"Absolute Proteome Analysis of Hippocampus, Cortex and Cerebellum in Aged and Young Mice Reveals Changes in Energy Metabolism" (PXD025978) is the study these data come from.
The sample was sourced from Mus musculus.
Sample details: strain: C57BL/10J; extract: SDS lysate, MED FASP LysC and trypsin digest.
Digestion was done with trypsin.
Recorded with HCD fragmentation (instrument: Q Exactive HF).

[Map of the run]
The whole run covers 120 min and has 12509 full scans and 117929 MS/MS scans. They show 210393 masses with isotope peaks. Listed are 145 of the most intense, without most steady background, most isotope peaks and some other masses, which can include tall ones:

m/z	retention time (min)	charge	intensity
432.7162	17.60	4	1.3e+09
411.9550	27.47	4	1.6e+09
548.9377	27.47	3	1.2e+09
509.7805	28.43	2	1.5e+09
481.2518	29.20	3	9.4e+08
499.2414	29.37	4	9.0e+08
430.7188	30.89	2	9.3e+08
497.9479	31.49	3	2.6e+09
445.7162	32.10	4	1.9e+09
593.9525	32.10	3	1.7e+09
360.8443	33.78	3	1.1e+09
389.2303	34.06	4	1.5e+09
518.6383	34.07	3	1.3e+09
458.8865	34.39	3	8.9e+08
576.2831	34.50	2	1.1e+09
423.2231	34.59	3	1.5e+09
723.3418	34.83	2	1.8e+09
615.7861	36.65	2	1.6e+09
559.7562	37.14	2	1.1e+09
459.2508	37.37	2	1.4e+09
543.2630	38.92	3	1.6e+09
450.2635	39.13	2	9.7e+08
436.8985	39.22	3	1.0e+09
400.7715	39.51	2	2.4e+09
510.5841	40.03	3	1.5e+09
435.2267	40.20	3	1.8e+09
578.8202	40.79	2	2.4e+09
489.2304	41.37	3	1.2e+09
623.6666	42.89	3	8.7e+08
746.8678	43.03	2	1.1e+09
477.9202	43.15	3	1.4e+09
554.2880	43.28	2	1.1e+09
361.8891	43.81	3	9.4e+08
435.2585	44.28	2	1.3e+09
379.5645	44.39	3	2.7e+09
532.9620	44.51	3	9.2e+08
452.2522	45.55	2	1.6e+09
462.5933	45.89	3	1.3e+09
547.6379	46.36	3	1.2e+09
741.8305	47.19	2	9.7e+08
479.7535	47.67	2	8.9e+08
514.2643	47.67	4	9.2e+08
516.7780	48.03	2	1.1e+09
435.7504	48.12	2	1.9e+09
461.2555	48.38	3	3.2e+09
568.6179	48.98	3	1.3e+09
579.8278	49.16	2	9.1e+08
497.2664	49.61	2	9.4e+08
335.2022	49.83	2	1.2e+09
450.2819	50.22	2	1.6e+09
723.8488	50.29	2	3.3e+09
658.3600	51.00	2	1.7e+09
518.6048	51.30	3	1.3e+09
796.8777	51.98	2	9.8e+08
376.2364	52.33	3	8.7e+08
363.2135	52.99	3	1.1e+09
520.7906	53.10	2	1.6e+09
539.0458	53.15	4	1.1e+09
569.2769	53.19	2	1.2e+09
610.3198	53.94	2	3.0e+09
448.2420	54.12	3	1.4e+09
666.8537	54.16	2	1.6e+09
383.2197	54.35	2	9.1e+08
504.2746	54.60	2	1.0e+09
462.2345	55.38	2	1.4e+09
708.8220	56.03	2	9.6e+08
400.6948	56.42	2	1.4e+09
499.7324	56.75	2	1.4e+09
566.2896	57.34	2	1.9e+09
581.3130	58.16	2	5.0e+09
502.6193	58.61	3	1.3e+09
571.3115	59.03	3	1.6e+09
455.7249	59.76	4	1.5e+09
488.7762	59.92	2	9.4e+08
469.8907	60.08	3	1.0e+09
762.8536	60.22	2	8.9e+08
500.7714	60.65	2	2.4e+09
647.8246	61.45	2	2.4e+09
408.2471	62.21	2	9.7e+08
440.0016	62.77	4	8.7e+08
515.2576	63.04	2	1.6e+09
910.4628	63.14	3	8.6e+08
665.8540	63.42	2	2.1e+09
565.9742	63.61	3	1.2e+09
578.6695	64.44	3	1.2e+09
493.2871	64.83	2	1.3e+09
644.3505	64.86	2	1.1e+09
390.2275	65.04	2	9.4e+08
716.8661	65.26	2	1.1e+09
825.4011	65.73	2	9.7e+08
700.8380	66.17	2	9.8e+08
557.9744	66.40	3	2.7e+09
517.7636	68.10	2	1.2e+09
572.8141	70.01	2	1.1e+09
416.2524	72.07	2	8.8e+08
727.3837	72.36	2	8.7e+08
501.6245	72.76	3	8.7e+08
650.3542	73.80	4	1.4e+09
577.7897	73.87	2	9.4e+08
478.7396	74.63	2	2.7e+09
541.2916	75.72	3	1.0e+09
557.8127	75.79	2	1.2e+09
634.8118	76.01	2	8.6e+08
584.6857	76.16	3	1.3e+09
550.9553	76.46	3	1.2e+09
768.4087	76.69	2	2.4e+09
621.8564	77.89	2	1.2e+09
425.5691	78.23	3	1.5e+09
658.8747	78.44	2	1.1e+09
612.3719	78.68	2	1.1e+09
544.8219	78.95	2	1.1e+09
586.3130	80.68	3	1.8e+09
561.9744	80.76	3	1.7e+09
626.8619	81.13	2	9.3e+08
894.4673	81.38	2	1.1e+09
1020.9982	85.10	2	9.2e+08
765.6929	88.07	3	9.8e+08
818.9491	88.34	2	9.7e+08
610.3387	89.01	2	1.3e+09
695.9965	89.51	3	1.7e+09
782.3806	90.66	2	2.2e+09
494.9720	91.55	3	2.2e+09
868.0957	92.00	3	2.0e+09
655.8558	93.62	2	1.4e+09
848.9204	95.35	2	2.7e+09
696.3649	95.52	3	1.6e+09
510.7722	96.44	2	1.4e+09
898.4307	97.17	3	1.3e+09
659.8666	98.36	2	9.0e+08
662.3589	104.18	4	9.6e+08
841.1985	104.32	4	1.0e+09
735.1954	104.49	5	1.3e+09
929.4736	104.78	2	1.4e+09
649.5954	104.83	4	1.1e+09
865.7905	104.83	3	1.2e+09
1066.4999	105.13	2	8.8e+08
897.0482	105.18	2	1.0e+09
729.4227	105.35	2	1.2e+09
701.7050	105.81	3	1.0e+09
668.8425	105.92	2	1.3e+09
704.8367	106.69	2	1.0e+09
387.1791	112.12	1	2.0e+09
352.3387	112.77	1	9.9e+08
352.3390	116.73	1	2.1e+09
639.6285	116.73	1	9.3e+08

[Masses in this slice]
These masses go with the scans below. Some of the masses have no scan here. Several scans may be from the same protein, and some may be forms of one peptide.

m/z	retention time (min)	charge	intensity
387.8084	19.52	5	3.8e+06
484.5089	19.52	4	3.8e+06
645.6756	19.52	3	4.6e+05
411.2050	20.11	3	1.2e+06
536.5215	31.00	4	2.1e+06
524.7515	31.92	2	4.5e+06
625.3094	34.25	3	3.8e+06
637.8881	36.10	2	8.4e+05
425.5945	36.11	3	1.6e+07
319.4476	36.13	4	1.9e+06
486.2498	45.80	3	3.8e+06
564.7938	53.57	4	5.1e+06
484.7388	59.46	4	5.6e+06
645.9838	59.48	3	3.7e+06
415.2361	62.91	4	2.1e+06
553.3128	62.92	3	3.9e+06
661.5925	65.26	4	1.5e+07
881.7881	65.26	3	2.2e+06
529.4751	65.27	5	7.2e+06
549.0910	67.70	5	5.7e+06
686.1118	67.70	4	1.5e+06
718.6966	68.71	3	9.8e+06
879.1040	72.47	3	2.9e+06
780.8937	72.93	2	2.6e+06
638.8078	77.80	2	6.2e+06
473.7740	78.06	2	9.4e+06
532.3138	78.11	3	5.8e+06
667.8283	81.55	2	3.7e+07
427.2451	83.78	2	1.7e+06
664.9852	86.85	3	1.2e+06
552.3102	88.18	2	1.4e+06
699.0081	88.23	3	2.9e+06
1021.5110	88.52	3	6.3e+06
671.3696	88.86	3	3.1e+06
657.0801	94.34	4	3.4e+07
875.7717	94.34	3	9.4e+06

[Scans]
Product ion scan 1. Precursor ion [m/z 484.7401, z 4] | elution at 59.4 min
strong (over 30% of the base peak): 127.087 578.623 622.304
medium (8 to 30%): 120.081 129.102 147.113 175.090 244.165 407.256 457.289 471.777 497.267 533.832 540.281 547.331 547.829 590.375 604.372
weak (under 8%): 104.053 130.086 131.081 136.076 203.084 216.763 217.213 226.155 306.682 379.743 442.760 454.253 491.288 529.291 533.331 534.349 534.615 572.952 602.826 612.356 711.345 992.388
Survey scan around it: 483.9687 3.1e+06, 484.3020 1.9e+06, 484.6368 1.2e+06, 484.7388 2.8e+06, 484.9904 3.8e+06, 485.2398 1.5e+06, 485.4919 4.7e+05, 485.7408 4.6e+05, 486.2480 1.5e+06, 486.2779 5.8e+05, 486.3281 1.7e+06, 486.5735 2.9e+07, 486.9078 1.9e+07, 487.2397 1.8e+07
Matched peaks: 130.086 y3^3+, 407.256 y7^2+, 471.777 y8^2+, 529.291 y9^2+, 602.826 y10^2+, 454.253 y11^3+, 497.267 y12^3+, 540.281 y13^3+, 578.623 y14^3+, 622.304 y15^3+, 203.084 b2, 612.356 y5-17, 306.682 y5-17^2+, 175.090 a2, 104.053 immonium M, 120.081 immonium F
Proposed peptide: AMDEERFDEAIQLRGR
Est. probability: 99%

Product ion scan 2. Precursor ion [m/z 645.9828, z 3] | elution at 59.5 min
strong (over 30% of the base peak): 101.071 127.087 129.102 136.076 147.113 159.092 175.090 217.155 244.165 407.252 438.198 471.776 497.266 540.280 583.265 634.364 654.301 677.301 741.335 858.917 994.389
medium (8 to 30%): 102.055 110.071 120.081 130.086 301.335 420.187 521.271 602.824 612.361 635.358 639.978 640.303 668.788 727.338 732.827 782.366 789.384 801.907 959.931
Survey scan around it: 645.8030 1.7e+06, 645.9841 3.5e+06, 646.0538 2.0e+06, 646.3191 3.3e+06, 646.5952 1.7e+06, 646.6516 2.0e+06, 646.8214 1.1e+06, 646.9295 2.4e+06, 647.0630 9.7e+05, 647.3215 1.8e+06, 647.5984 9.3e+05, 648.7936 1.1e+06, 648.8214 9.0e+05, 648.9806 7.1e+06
The same neutral mass as scan 1, in a different charge state and at about the same time. Shared peaks include that scan's y7^2+, y8^2+, y10^2+ and y13^3+.
Matched peaks: 407.252 y7^2+, 471.776 y8^2+, 602.824 y10^2+, 540.280 y13^3+, 994.389 b8, 612.361 y5-17, 858.917 y14-17^2+, 175.090 a2, 639.978 prec-18^3+, 640.303 prec-17^3+, 101.071 immonium Q, 102.055 immonium E, 120.081 immonium F
Proposed peptide: AMDEERFDEAIQLRGR
Est. probability: 60%

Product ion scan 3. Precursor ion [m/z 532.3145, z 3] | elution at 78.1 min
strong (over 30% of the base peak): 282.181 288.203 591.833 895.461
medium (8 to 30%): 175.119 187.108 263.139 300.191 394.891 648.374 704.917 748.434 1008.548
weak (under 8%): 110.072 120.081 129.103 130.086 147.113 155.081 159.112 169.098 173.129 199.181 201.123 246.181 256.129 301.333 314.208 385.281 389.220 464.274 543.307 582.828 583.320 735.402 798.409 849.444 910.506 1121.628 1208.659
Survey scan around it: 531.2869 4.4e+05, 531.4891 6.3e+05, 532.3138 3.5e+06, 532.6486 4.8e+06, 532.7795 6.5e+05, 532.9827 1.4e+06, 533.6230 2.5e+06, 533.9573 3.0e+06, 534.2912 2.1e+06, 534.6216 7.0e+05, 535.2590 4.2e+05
Matched peaks: 175.119 y1, 288.203 y2, 464.274 y8^2+, 543.307 y10^2+, 591.833 y11^2+, 648.374 y12^2+, 704.917 y13^2+, 748.434 y14^2+, 187.108 b2, 300.191 b3, 910.506 y8-17, 582.828 y11-18^2+, 583.320 y11-17^2+, 169.098 b2-18, 282.181 b3-18, 159.112 a2, 155.081 int(PG), 173.129 int(SI-28), 201.123 int(SI), 256.129 int(PGT), 314.208 int(SIL)
Proposed peptide: VSILPGTPLSRADLR
Est. probability: 99%

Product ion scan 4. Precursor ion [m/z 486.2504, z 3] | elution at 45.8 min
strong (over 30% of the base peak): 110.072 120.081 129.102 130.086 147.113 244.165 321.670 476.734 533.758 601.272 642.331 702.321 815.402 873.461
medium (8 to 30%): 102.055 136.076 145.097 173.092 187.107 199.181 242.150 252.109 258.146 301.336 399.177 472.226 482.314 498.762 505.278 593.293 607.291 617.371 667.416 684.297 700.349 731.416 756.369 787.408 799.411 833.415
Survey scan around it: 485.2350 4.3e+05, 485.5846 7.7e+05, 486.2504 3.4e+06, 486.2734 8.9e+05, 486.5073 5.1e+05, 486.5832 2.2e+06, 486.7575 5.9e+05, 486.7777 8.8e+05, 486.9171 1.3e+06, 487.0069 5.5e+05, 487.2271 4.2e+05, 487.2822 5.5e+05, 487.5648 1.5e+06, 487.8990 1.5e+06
Matched peaks: 147.113 y1, 244.165 y2, 505.278 y4, 642.331 y5, 321.670 y5^2+, 472.226 b3, 601.272 b4, 702.321 b5, 815.402 b6, 476.734 b7^2+, 533.758 b8^2+, 607.291 b9^2+, 129.102 y1-18, 130.086 y1-17, 787.408 a6, 252.109 int(HN), 399.177 int(HNF), 102.055 immonium E, 110.072 immonium H, 120.081 immonium F
Proposed peptide: REWETLHNFPK
Est. probability: 99%

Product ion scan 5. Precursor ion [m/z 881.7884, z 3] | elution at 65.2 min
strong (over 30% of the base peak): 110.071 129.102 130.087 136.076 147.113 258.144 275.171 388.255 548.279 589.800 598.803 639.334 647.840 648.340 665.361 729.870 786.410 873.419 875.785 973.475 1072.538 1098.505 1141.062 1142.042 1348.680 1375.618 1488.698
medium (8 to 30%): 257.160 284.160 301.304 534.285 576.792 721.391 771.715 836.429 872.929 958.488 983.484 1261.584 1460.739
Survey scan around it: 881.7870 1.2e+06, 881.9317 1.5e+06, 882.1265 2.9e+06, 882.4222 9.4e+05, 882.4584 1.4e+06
Matched peaks: 147.113 y1, 388.255 y4, 721.391 y7, 973.475 y9, 1072.538 y10, 1348.680 y12, 258.144 b3, 958.488 b10, 548.279 b11^2+, 598.803 b12^2+, 648.340 b13^2+, 729.870 b14^2+, 786.410 b15^2+, 129.102 y1-18, 130.087 y1-17, 589.800 b12-18^2+, 639.334 b13-18^2+, 875.785 prec-18^3+, 110.071 immonium H, 136.076 immonium Y
Proposed peptide: SAVRTGISEGHTVYIVHDGFEGLAK
Est. probability: 98%

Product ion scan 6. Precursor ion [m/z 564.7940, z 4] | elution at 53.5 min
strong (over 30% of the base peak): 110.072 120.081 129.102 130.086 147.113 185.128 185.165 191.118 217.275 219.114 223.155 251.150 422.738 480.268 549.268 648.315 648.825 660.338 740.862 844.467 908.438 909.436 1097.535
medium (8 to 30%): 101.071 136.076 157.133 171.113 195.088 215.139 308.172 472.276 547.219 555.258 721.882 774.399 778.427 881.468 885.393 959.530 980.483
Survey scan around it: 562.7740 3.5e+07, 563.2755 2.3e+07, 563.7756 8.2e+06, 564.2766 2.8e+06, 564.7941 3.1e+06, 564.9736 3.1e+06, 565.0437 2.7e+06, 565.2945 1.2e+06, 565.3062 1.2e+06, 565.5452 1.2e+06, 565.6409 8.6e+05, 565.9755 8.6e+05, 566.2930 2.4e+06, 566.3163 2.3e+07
Matched peaks: 147.113 y1, 1097.535 y9, 549.268 y9^2+, 648.315 y11^2+, 740.862 y14^2+, 129.102 y1-18, 130.086 y1-17, 185.165 a2, 308.172 int(LGH), 101.071 immonium Q, 110.072 immonium H, 120.081 immonium F, 136.076 immonium Y
Proposed peptide: VLGHLQQGGAPTPFDRNYGTK
Est. probability: 60%

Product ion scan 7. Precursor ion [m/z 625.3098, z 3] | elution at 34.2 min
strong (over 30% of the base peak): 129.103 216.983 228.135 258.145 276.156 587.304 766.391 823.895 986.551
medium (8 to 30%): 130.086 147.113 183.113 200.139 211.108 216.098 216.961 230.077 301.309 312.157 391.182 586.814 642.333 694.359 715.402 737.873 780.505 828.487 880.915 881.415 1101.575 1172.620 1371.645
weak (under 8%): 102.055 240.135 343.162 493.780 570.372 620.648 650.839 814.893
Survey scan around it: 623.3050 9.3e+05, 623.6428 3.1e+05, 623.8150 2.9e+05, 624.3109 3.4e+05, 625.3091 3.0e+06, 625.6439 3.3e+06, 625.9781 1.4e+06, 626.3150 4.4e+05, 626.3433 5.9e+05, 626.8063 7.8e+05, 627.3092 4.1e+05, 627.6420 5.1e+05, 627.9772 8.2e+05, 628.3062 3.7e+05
Matched peaks: 147.113 y1, 276.156 y2, 391.182 y3, 587.304 y5, 715.402 y6, 828.487 y7, 986.551 y9, 493.780 y9^2+, 1101.575 y10, 1172.620 y11, 586.814 y11^2+, 650.839 y12^2+, 694.359 y13^2+, 737.873 y14^2+, 766.391 y15^2+, 823.895 y16^2+, 880.915 y17^2+, 228.135 b2, 343.162 b3, 129.103 y1-18, 130.086 y1-17, 258.145 y2-18, 642.333 y12-17^2+, 814.893 y16-18^2+, 211.108 b2-17, 200.139 a2, 216.098 int(SQ), 230.077 int(NN[Deamidated]), 312.157 int(PVD), 102.055 immonium E, 881.415 y17^2+ isotope
Proposed peptide: INN[Deamidated]GSSQADGTLKPVDEK
Est. probability: 99%

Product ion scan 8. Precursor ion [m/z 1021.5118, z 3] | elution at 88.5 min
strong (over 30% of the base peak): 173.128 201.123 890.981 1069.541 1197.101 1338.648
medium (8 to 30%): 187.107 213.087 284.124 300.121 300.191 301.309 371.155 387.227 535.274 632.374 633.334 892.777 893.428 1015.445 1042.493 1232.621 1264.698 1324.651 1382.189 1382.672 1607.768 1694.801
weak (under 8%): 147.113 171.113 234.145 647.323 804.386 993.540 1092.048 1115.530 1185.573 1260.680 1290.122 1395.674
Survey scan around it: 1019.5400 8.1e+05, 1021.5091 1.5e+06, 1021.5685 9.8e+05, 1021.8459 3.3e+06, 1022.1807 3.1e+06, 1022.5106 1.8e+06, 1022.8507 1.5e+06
Matched peaks: 147.113 y1, 647.323 y5, 1069.541 y9, 535.274 y9^2+, 1042.493 y19^2+, 1092.048 y20^2+, 1197.101 y22^2+, 1232.621 y23^2+, 1290.122 y24^2+, 1338.648 y25^2+, 1382.189 y26^2+, 201.123 b2, 300.191 b3, 387.227 b4, 173.128 a2, 187.107 int(VS), 213.087 int(PD), 284.124 int(PDA), 300.121 int(SPD), 371.155 int(SPDA)
Proposed peptide: SLVSPDAPLVGVRTDGQGEDPPEVLEEEK
Est. probability: 90%

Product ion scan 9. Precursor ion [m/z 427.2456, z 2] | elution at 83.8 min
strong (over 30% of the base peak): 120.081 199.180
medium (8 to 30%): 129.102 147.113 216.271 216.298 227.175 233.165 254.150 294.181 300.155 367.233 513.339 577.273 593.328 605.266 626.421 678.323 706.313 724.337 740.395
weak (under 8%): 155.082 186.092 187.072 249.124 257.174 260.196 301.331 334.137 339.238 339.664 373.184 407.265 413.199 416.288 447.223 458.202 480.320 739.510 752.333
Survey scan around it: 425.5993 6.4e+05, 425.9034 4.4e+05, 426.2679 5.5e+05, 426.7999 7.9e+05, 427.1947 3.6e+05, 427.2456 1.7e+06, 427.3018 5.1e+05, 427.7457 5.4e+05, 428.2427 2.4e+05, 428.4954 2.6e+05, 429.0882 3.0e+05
Matched peaks: 147.113 y1, 294.181 y2, 407.265 y3, 593.328 y5, 740.395 y6, 447.223 b4, 129.102 y1-18, 233.165 a2, 300.155 int(GEL), 334.137 int(FGE), 120.081 immonium F
Proposed peptide: LFGELFK
Est. probability: 80%

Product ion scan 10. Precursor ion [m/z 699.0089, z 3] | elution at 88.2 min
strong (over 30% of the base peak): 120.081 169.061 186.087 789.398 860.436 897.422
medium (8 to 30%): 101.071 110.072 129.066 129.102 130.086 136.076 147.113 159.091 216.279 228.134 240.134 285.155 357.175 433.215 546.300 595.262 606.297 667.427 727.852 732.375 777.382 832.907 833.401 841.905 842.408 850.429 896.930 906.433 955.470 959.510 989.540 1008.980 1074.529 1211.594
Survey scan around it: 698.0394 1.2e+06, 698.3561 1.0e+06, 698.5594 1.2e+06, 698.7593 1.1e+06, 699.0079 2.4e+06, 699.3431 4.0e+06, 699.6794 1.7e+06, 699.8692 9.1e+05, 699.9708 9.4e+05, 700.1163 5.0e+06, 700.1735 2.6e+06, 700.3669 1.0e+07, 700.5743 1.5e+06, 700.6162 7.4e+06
Matched peaks: 433.215 y5, 546.300 y6, 732.375 y7, 789.398 y8, 860.436 y9, 959.510 y10, 1074.529 y11, 1211.594 y12, 606.297 y12^2+, 727.852 y14^2+, 777.382 y15^2+, 841.905 y16^2+, 955.470 y18^2+, 186.087 b2, 285.155 b3, 832.907 y16-18^2+, 896.930 y17-18^2+, 897.422 y17-17^2+, 169.061 b2-17, 129.066 int(AG), 228.134 int(QV), 357.175 int(VQE), 101.071 immonium Q, 110.072 immonium H, 159.091 immonium W, 833.401 y16-18^2+ isotope, 842.408 y16^2+ isotope
Proposed peptide: GQVQEVGWHDVAGWLGRGGS
Est. probability: 99%

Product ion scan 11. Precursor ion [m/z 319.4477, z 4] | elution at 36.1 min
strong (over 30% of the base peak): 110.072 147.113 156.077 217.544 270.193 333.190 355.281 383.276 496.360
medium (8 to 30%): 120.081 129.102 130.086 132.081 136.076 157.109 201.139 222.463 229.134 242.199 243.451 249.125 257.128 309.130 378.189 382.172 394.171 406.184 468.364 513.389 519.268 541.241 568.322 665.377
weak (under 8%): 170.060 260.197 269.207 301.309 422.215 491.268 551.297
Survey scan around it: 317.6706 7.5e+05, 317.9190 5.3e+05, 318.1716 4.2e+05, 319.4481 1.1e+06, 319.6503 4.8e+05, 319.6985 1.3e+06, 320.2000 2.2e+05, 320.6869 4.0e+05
Matched peaks: 147.113 y1, 260.197 y2, 568.322 y5, 665.377 y6, 333.190 y6^2+, 222.463 y6^3+, 270.193 b2, 383.276 b3, 496.360 b4, 129.102 y1-18, 130.086 y1-17, 551.297 y5-17, 242.199 a2, 355.281 a3, 468.364 a4, 309.130 int(GNH), 406.184 int(PGNH), 422.215 int(GNHL), 519.268 int(PGNHL), 110.072 immonium H
Proposed peptide: RILINPGNHLK
Est. probability: 99%

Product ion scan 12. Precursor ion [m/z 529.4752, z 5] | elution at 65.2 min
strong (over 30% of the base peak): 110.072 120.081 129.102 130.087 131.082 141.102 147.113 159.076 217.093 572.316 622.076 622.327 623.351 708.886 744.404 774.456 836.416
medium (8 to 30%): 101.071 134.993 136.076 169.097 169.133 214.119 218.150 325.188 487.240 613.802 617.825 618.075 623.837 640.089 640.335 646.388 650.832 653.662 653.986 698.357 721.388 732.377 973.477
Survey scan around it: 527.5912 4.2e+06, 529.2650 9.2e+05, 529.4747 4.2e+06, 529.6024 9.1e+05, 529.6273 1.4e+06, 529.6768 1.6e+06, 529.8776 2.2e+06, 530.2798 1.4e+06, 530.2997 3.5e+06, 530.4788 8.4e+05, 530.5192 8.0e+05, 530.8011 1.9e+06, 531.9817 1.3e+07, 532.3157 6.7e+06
The same neutral mass as scan 5, in a different charge state and at about the same time. Shared peaks include that scan's y1, y7 and y9.
Matched peaks: 147.113 y1, 218.150 y2, 721.388 y7, 836.416 y8, 973.477 y9, 487.240 y9^2+, 653.662 y18^3+, 159.076 b2, 572.316 b6, 129.102 y1-18, 130.087 y1-17, 131.082 a2, 110.072 immonium H, 120.081 immonium F, 136.076 immonium Y
Proposed peptide: SAVRTGISEGHTVYIVHDGFEGLAK
Est. probability: 90%

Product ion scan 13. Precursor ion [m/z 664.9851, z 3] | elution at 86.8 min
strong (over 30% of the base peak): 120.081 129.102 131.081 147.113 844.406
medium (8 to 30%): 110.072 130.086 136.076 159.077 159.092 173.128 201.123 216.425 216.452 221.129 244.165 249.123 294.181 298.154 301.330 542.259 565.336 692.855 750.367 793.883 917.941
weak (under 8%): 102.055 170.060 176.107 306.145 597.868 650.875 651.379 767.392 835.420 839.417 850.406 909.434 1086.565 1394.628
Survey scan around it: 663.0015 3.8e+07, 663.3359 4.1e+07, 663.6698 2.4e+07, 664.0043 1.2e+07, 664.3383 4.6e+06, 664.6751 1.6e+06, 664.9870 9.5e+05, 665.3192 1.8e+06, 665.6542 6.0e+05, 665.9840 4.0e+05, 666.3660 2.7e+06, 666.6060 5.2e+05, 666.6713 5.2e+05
Matched peaks: 147.113 y1, 294.181 y2, 565.336 y5, 692.855 y12^2+, 750.367 y13^2+, 793.883 y14^2+, 844.406 y15^2+, 917.941 y16^2+, 159.077 b2, 306.145 b3, 129.102 y1-18, 130.086 y1-17, 909.434 y16-17^2+, 131.081 a2, 221.129 int(FT-28), 249.123 int(FT), 120.081 immonium F, 159.092 immonium W
Proposed peptide: SAFTSDGWFRTGDTAVFK
Est. probability: 90%

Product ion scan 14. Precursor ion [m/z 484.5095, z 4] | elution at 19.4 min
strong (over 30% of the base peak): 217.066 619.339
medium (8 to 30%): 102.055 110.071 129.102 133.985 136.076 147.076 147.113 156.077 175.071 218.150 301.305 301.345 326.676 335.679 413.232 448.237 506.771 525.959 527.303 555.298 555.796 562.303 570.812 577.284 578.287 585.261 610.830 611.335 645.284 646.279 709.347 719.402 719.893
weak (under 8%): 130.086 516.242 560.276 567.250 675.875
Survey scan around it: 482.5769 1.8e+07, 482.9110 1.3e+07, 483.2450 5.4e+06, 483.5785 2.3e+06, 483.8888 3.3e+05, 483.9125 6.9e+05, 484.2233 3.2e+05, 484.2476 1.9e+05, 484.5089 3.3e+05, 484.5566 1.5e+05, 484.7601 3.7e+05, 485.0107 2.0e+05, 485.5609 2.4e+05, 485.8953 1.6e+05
Matched peaks: 147.113 y1, 527.303 y9^2+, 570.812 y10^2+, 619.339 y11^2+, 413.232 y11^3+, 675.875 y12^2+, 719.402 y13^2+, 175.071 b2, 585.261 b6, 129.102 y1-18, 130.086 y1-17, 562.303 y10-17^2+, 610.830 y11-17^2+, 567.250 b6-18, 147.076 a2, 110.071 immonium H
Proposed peptide: SSSVHSIPSTANRPNRPK
Est. probability: 90%

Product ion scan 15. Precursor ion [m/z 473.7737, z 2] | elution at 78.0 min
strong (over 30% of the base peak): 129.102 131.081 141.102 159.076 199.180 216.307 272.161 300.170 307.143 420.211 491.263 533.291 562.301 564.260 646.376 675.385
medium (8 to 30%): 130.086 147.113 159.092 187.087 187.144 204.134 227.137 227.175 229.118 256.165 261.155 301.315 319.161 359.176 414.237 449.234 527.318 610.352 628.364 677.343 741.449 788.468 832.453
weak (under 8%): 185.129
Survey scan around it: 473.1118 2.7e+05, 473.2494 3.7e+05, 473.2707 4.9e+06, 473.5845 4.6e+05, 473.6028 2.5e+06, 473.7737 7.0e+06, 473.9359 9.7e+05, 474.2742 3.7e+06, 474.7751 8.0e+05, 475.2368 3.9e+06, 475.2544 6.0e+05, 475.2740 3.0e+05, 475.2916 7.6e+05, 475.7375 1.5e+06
Matched peaks: 147.113 y1, 204.134 y2, 307.143 y3, 491.263 y5, 562.301 y6, 675.385 y7, 788.468 y8, 159.076 b2, 272.161 b3, 527.318 b6, 129.102 y1-18, 130.086 y1-17, 131.081 a2, 256.165 int(IAA), 359.176 int(AALC)
Proposed peptide: SALIAALCGK
Est. probability: 99%

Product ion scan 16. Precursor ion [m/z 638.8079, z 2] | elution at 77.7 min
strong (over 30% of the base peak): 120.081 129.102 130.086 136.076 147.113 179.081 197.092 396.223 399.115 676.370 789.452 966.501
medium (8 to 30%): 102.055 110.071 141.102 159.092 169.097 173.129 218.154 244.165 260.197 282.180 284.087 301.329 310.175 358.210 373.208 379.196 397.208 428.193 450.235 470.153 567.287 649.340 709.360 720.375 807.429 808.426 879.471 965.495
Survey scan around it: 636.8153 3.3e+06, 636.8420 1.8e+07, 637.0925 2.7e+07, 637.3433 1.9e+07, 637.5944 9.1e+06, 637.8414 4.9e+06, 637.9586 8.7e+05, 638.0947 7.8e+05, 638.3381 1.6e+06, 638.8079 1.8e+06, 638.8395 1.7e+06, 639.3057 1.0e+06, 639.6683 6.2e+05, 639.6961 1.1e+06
Matched peaks: 147.113 y1, 260.197 y2, 676.370 y6, 789.452 y7, 129.102 y1-18, 130.086 y1-17, 284.087 b3-18, 399.115 b4-18, 470.153 b5-18, 102.055 a1
Proposed peptide: EGDDAICLAELK
Est. probability: 90%

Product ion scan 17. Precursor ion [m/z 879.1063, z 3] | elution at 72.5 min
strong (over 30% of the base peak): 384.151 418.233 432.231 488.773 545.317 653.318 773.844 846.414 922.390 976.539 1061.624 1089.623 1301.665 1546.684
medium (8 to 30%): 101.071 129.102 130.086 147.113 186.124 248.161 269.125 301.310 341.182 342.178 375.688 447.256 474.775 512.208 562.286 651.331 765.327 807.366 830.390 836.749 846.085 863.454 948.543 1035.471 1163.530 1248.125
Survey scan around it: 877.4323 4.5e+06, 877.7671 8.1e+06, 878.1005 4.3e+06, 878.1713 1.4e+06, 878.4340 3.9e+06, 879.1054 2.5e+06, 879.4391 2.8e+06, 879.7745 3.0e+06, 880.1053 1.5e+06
Matched peaks: 147.113 y1, 447.256 y4, 562.286 y5, 807.366 y7, 922.390 y8, 1035.471 y9, 1163.530 y10, 1546.684 y14, 773.844 y14^2+, 830.390 y15^2+, 653.318 b5, 375.688 b6^2+, 863.454 b7, 432.231 b7^2+, 976.539 b8, 488.773 b8^2+, 1089.623 b9, 545.317 b9^2+, 129.102 y1-18, 130.086 y1-17, 765.327 y14-17^2+, 948.543 a8, 1061.624 a9, 269.125 int(PGN), 384.151 int(PGND), 512.208 int(PGNDQ), 101.071 immonium Q
Proposed peptide: LMRHDPLLIPGNDQIDNMDSNVK
Est. probability: 99%

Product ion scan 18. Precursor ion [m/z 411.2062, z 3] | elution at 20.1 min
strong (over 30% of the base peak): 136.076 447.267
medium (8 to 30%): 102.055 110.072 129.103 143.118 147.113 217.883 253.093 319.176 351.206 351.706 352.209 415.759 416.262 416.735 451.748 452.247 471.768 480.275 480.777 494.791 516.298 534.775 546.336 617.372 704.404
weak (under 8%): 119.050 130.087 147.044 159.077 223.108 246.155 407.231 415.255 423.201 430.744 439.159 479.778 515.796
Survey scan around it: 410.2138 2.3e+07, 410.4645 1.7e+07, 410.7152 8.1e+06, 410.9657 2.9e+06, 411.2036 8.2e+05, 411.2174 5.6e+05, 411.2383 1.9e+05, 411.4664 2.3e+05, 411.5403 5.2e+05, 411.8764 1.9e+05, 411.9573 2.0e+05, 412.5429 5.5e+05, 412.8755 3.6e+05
Matched peaks: 147.113 y1, 447.267 y4, 546.336 y5, 617.372 y6, 704.404 y7, 534.775 y11^2+, 129.103 y1-18, 130.087 y1-17, 136.076 immonium Y
Proposed peptide: YGGSYSAVSGRK
Est. probability: 99%

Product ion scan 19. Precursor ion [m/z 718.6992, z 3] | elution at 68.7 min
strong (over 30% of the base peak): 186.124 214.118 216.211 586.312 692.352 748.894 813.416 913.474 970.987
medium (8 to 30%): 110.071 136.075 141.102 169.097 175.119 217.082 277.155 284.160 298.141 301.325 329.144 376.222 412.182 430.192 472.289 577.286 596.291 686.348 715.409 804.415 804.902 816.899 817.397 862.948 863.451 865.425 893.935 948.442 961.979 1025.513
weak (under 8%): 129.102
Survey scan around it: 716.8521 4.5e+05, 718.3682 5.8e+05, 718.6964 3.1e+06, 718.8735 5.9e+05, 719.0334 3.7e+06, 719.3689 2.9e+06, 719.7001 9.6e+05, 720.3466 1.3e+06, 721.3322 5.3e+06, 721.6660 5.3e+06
Matched peaks: 175.119 y1, 472.289 y4, 715.409 y7, 586.312 y11^2+, 692.352 y13^2+, 748.894 y14^2+, 813.416 y15^2+, 862.948 y16^2+, 913.474 y17^2+, 970.987 y18^2+, 214.118 b2, 329.144 b3, 430.192 b4, 804.415 y15-18^2+, 804.902 y15-17^2+, 961.979 y18-18^2+, 412.182 b4-18, 186.124 a2, 217.082 int(DT), 284.160 int(VPS), 863.451 y16^2+ isotope
Proposed peptide: NVDTVEIPDGRQDSGVPSLR
Est. probability: 99%

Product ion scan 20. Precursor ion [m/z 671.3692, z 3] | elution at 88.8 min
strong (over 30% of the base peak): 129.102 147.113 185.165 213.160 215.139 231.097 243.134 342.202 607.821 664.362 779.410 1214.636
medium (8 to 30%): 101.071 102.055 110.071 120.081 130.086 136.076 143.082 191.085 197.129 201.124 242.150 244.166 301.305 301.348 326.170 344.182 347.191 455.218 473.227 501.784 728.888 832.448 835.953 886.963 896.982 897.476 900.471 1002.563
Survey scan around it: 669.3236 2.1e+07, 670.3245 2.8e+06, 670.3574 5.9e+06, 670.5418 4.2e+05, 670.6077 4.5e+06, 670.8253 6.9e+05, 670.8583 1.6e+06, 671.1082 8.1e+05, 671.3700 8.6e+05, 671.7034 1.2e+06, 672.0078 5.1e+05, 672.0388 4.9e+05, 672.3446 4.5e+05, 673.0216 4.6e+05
Matched peaks: 147.113 y1, 347.191 y3, 832.448 y7, 1002.563 y9, 501.784 y9^2+, 1214.636 y11, 607.821 y11^2+, 664.362 y12^2+, 728.888 y13^2+, 779.410 y14^2+, 835.953 y15^2+, 900.471 y16^2+, 213.160 b2, 342.202 b3, 129.102 y1-18, 130.086 y1-17, 185.165 a2, 197.129 int(IT-18), 215.139 int(IT), 231.097 int(TE), 243.134 int(LE), 326.170 int(LPD), 344.182 int(EIT), 473.227 int(EITE), 102.055 immonium E
Proposed peptide: VLEITELPDGITRVEAEK
Est. probability: 99%

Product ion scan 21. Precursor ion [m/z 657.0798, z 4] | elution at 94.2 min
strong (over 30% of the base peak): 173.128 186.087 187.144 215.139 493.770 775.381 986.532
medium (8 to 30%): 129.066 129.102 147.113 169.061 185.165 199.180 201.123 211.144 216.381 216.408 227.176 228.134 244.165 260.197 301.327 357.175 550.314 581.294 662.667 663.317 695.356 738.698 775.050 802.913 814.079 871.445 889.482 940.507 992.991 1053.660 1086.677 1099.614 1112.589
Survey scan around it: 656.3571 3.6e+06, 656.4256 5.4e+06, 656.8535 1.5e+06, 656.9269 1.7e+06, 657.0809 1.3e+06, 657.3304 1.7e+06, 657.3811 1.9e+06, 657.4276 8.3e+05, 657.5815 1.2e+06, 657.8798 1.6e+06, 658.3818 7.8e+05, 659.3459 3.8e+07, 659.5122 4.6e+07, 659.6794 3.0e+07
Compared with scan 10, this peptide measures about 530.29 Da heavier. Shared peaks include scan 10's b2. Moved by the same mass, divided by the ion's charge: scan 10's y12^2+ to 871.445 (y17^2+ here), y14^2+ to 992.991 (y19^2+ here).
Matched peaks: 147.113 y1, 802.913 y16^2+, 871.445 y17^2+, 581.294 y17^3+, 992.991 y19^2+, 695.356 y20^3+, 814.079 y23^3+, 186.087 b2, 129.102 y1-18, 201.123 y4-17^2+, 169.061 b2-17, 228.134 int(VAG), 357.175 int(VQE)
Proposed peptide: GQVQEVGWHDVAGWLGRGGSMLGTK
Est. probability: 90%
Probably co-isolated: TIIPLISQCTPK, charge 2, m/z 657.38; its peaks: 215.139 b2, 244.165 y2, 663.317 y6, 889.482 y8, 986.532 y9, 1099.614 y10

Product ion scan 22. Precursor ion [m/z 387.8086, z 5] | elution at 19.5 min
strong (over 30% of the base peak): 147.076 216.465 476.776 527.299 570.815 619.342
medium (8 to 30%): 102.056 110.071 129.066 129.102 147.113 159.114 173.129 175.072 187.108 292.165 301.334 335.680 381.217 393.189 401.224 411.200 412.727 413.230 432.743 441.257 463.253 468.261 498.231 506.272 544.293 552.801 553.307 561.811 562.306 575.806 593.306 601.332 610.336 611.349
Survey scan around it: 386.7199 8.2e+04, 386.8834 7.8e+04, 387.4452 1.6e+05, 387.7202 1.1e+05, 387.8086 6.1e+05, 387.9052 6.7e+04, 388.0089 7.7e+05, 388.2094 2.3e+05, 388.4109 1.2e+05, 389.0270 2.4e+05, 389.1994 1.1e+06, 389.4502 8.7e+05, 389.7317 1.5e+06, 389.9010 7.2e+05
The same neutral mass as scan 14, at another charge and at about the same time. Shared peaks include that scan's b2, y1, y9^2+, y10^2+, y11^2+ and y11^3+.
Matched peaks: 147.113 y1, 441.257 y7^2+, 476.776 y8^2+, 527.299 y9^2+, 570.815 y10^2+, 619.342 y11^2+, 413.230 y11^3+, 175.072 b2, 498.231 b5, 129.102 y1-18, 432.743 y7-17^2+, 468.261 y8-17^2+, 561.811 y10-18^2+, 562.306 y10-17^2+, 610.336 y11-18^2+, 147.076 a2, 159.114 int(SV-28), 187.108 int(SV), 411.200 int(SSVH), 110.071 immonium H
Proposed peptide: SSSVHSIPSTANRPNRPK
Est. probability: 90%

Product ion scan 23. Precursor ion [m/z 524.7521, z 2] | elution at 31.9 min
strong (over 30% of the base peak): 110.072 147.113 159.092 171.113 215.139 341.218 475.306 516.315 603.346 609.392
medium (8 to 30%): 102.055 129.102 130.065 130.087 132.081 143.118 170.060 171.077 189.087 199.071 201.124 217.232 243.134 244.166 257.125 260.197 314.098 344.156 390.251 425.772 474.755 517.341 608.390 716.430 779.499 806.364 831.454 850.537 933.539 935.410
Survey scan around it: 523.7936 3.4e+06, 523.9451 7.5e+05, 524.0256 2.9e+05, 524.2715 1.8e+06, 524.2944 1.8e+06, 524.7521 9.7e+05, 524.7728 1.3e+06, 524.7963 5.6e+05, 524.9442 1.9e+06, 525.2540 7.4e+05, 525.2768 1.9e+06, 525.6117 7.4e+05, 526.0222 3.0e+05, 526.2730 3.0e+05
Matched peaks: 147.113 y1, 806.364 y6, 935.410 y7, 243.134 b2, 129.102 y1-18, 130.087 y1-17, 215.139 a2, 102.055 immonium E, 159.092 immonium W
Proposed peptide: IEEDTWQK
Est. probability: 90%

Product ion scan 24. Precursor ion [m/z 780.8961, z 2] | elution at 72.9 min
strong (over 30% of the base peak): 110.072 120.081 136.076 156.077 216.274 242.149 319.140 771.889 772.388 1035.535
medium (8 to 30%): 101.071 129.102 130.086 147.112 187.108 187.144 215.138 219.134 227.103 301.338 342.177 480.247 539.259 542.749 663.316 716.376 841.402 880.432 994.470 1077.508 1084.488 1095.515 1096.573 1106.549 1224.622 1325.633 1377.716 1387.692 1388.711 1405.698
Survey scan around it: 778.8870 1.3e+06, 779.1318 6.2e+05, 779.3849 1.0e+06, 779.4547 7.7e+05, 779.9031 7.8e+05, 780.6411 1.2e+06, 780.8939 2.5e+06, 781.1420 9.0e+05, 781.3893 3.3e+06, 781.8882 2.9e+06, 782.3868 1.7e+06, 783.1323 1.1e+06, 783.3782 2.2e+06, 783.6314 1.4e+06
Matched peaks: 156.077 y1, 319.140 y2, 1035.535 y8, 716.376 y12^2+, 227.103 b2, 1405.698 b12, 1096.573 b10-18, 1387.692 b12-18, 1377.716 a12, 771.889 prec-18^2+, 772.388 prec-17^2+, 101.071 immonium Q, 110.072 immonium H, 120.081 immonium F, 136.076 immonium Y
Proposed peptide: EPEGIFSRVVQYH
Est. probability: 90%

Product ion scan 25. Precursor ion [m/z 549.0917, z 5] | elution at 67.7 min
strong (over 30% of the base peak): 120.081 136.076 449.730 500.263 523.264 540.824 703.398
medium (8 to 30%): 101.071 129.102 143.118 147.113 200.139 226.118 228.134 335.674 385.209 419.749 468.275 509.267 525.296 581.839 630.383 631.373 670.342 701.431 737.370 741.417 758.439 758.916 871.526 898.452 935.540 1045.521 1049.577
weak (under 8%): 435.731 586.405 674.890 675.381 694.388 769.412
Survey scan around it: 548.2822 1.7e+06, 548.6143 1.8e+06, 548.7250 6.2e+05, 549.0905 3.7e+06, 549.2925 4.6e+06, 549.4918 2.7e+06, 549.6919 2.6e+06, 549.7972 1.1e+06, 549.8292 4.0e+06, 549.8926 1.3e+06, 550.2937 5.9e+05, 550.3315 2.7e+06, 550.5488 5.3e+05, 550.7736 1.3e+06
Matched peaks: 147.113 y1, 586.405 y5, 701.431 y6, 419.749 y7^2+, 935.540 y8, 468.275 y8^2+, 1049.577 y9, 525.296 y9^2+, 581.839 y10^2+, 631.373 y11^2+, 674.890 y12^2+, 703.398 y13^2+, 670.342 b5, 335.674 b5^2+, 769.412 b6, 385.209 b6^2+, 898.452 b7, 449.730 b7^2+, 1045.521 b8, 523.264 b8^2+, 129.102 y1-18, 694.388 y13-18^2+, 758.916 y14-17^2+, 741.417 a6, 200.139 int(QV-28), 228.134 int(QV), 101.071 immonium Q, 120.081 immonium F, 136.076 immonium Y
Proposed peptide: RHFTQVEFYQGSVLNPHDLARVK
Est. probability: 99%

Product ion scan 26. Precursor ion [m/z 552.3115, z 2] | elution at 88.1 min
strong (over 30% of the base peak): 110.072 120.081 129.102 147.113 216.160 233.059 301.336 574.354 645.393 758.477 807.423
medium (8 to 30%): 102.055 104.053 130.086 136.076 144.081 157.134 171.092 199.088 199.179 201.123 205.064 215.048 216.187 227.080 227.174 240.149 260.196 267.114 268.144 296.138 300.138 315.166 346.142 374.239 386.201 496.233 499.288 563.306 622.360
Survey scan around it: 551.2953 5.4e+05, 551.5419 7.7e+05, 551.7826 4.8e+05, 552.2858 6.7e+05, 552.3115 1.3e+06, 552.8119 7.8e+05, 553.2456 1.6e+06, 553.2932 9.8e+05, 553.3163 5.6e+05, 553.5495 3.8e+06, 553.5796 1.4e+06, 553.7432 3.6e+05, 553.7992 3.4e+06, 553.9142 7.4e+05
Matched peaks: 147.113 y1, 260.196 y2, 374.239 y3, 574.354 y5, 645.393 y6, 758.477 y7, 233.059 b2, 346.142 b3, 129.102 y1-18, 130.086 y1-17, 215.048 b2-18, 102.055 a1, 205.064 a2, 315.166 int(SLN), 386.201 int(ASLN)
Proposed peptide: ECILASLNIK
Est. probability: 99%

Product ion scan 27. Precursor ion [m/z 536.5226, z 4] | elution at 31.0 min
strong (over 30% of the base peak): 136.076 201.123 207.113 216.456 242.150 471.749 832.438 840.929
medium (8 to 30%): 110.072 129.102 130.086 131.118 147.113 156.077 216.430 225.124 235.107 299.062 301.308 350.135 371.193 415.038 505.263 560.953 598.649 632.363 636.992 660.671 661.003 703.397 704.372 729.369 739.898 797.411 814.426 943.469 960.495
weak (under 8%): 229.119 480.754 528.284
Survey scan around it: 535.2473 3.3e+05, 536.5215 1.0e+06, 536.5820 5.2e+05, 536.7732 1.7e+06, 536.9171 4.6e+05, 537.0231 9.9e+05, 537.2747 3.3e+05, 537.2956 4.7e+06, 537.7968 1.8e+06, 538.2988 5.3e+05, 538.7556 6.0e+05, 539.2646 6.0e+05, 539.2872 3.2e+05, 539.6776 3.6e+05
Matched peaks: 147.113 y1, 739.898 y13^2+, 797.411 y14^2+, 840.929 y15^2+, 560.953 y15^3+, 598.649 y16^3+, 636.992 y17^3+, 660.671 y18^3+, 235.107 b2, 350.135 b3, 129.102 y1-18, 130.086 y1-17, 201.123 y2-17, 207.113 a2, 229.119 int(DL), 110.072 immonium H, 136.076 immonium Y, 661.003 y18^3+ isotope
Proposed peptide: YADLSDAANRNHEALRQAK
Est. probability: 90%
Probably co-isolated: IQEAGTEVVK, charge 2, m/z 537.30; its peaks: 242.150 b2, 371.193 b3, 632.363 y6, 703.397 y7, 832.438 y8, 960.495 y9

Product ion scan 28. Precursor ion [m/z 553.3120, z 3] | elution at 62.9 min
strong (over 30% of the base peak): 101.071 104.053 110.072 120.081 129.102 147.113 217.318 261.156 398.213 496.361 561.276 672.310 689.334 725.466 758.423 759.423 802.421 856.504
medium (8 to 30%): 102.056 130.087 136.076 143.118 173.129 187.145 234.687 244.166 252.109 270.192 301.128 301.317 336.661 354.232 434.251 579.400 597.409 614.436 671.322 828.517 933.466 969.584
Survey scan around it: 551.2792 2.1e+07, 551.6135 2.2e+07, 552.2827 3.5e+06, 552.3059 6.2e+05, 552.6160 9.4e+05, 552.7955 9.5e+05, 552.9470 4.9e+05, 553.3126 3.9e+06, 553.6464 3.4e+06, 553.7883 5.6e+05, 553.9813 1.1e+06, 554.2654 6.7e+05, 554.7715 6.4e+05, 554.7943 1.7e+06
Matched peaks: 147.113 y1, 261.156 y2, 398.213 y3, 561.276 y4, 689.334 y5, 802.421 y6, 933.466 y7, 270.192 b2, 496.361 b4, 597.409 b5, 725.466 b6, 856.504 b7, 969.584 b8, 129.102 y1-18, 130.087 y1-17, 672.310 y5-17, 336.661 y5-17^2+, 579.400 b5-18, 354.232 b6-18^2+, 828.517 a7, 252.109 int(HN), 301.128 int(YH), 101.071 immonium Q, 104.053 immonium M, 110.072 immonium H, 136.076 immonium Y
Proposed peptide: IRIITQMLQYHNK
Est. probability: 99%

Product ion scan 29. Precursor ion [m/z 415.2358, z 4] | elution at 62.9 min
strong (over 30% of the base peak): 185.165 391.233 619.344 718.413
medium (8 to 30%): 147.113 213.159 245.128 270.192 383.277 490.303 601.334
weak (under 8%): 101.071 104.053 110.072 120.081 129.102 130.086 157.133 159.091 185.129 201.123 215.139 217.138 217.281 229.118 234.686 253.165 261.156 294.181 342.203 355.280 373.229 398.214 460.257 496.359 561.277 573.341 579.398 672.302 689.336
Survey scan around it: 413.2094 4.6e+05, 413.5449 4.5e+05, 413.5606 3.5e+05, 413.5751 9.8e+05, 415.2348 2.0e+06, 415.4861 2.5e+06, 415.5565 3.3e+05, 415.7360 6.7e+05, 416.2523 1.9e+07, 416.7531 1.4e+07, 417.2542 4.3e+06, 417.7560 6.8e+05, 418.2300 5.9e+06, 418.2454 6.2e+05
The same neutral mass as scan 28, in a different charge state and at about the same time. The peaks in common include scan 28's b2, b4, y1, y2, y3, y4 and y5.
Matched peaks: 147.113 y1, 261.156 y2, 398.214 y3, 561.277 y4, 689.336 y5, 270.192 b2, 383.277 b3, 496.359 b4, 129.102 y1-18, 130.086 y1-17, 253.165 b2-17, 579.398 b5-18, 355.280 a3, 101.071 immonium Q, 104.053 immonium M, 110.072 immonium H
Proposed peptide: IRIITQMLQYHNK
Est. probability: 99%

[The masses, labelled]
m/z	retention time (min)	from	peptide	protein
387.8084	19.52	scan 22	SSSVHSIPSTANRPNRPK	Kcnma1
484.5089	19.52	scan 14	SSSVHSIPSTANRPNRPK	Kcnma1
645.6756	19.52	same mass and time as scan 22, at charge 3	SSSVHSIPSTANRPNRPK	Kcnma1
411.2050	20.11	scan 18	YGGSYSAVSGRK	Kcnma1
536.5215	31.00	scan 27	YADLSDAANRNHEALRQAK	Prph
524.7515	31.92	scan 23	IEEDTWQK	Kcnma1
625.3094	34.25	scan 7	INN[Deamidated]GSSQADGTLKPVDEK	Kcnma1
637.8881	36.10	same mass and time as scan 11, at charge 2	RILINPGNHLK	Kcnma1
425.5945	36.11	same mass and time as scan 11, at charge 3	RILINPGNHLK	Kcnma1
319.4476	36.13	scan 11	RILINPGNHLK	Kcnma1
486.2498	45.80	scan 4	REWETLHNFPK	Kcnma1
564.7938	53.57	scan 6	VLGHLQQGGAPTPFDRNYGTK (uncertain)	Pfkl, if the peptide is right
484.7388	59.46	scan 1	AMDEERFDEAIQLRGR	Pfkl
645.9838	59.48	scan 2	AMDEERFDEAIQLRGR (uncertain)	Pfkl, if the peptide is right
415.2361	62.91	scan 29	IRIITQMLQYHNK	Kcnma1
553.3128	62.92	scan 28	IRIITQMLQYHNK	Kcnma1
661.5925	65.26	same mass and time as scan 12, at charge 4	SAVRTGISEGHTVYIVHDGFEGLAK	Pfkl
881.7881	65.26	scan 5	SAVRTGISEGHTVYIVHDGFEGLAK	Pfkl
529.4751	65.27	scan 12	SAVRTGISEGHTVYIVHDGFEGLAK	Pfkl
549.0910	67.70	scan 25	RHFTQVEFYQGSVLNPHDLARVK	Kcnma1
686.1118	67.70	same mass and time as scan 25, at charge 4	RHFTQVEFYQGSVLNPHDLARVK	Kcnma1
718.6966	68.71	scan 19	NVDTVEIPDGRQDSGVPSLR	Irgq
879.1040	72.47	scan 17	LMRHDPLLIPGNDQIDNMDSNVK	Kcnma1
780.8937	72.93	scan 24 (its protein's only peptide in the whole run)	EPEGIFSRVVQYH	Mrpl20 (rests on one peptide)
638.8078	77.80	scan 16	EGDDAICLAELK	Kcnma1
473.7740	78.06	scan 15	SALIAALCGK	Irgq
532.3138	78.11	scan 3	VSILPGTPLSRADLR	Kcnma1
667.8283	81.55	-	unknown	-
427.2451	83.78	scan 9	LFGELFK (uncertain)	R3hdm1, if the peptide is right
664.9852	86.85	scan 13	SAFTSDGWFRTGDTAVFK	Acsf3
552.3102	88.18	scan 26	ECILASLNIK	Kcnma1
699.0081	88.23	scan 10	GQVQEVGWHDVAGWLGRGGS	Pfkl
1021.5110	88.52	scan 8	SLVSPDAPLVGVRTDGQGEDPPEVLEEEK	Irgq
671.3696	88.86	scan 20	VLEITELPDGITRVEAEK	R3hdm1
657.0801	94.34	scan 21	GQVQEVGWHDVAGWLGRGGSMLGTK	Pfkl
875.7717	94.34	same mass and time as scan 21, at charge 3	GQVQEVGWHDVAGWLGRGGSMLGTK	Pfkl

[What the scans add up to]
- Scans 1, 5, 10, 12 and 21: 4 peptides of ATP-dependent 6-phosphofructokinase, liver type (Pfkl, P12382). These scans cover residues 361-376 and 420-469 of its 780 residues. Scans 2 and 6 may belong here too.
- Scans 3, 4, 7, 11, 14, 16, 17, 18, 22, 23, 25, 26, 28 and 29: 12 peptides of Calcium-activated potassium channel subunit alpha-1 (Kcnma1, Q08460). These scans cover residues 131-148, 397-408, 458-480, 519-531, 544-555, 584-591, 647-657, 731-753, 834-859, 888-897 and 1176-1193 of its 1209 residues.
- Scans 8, 15 and 19: 3 peptides of Immunity-related GTPase family Q protein (Irgq, Q8VIM9). These scans cover residues 21-50 and 316-344 of its 583 residues.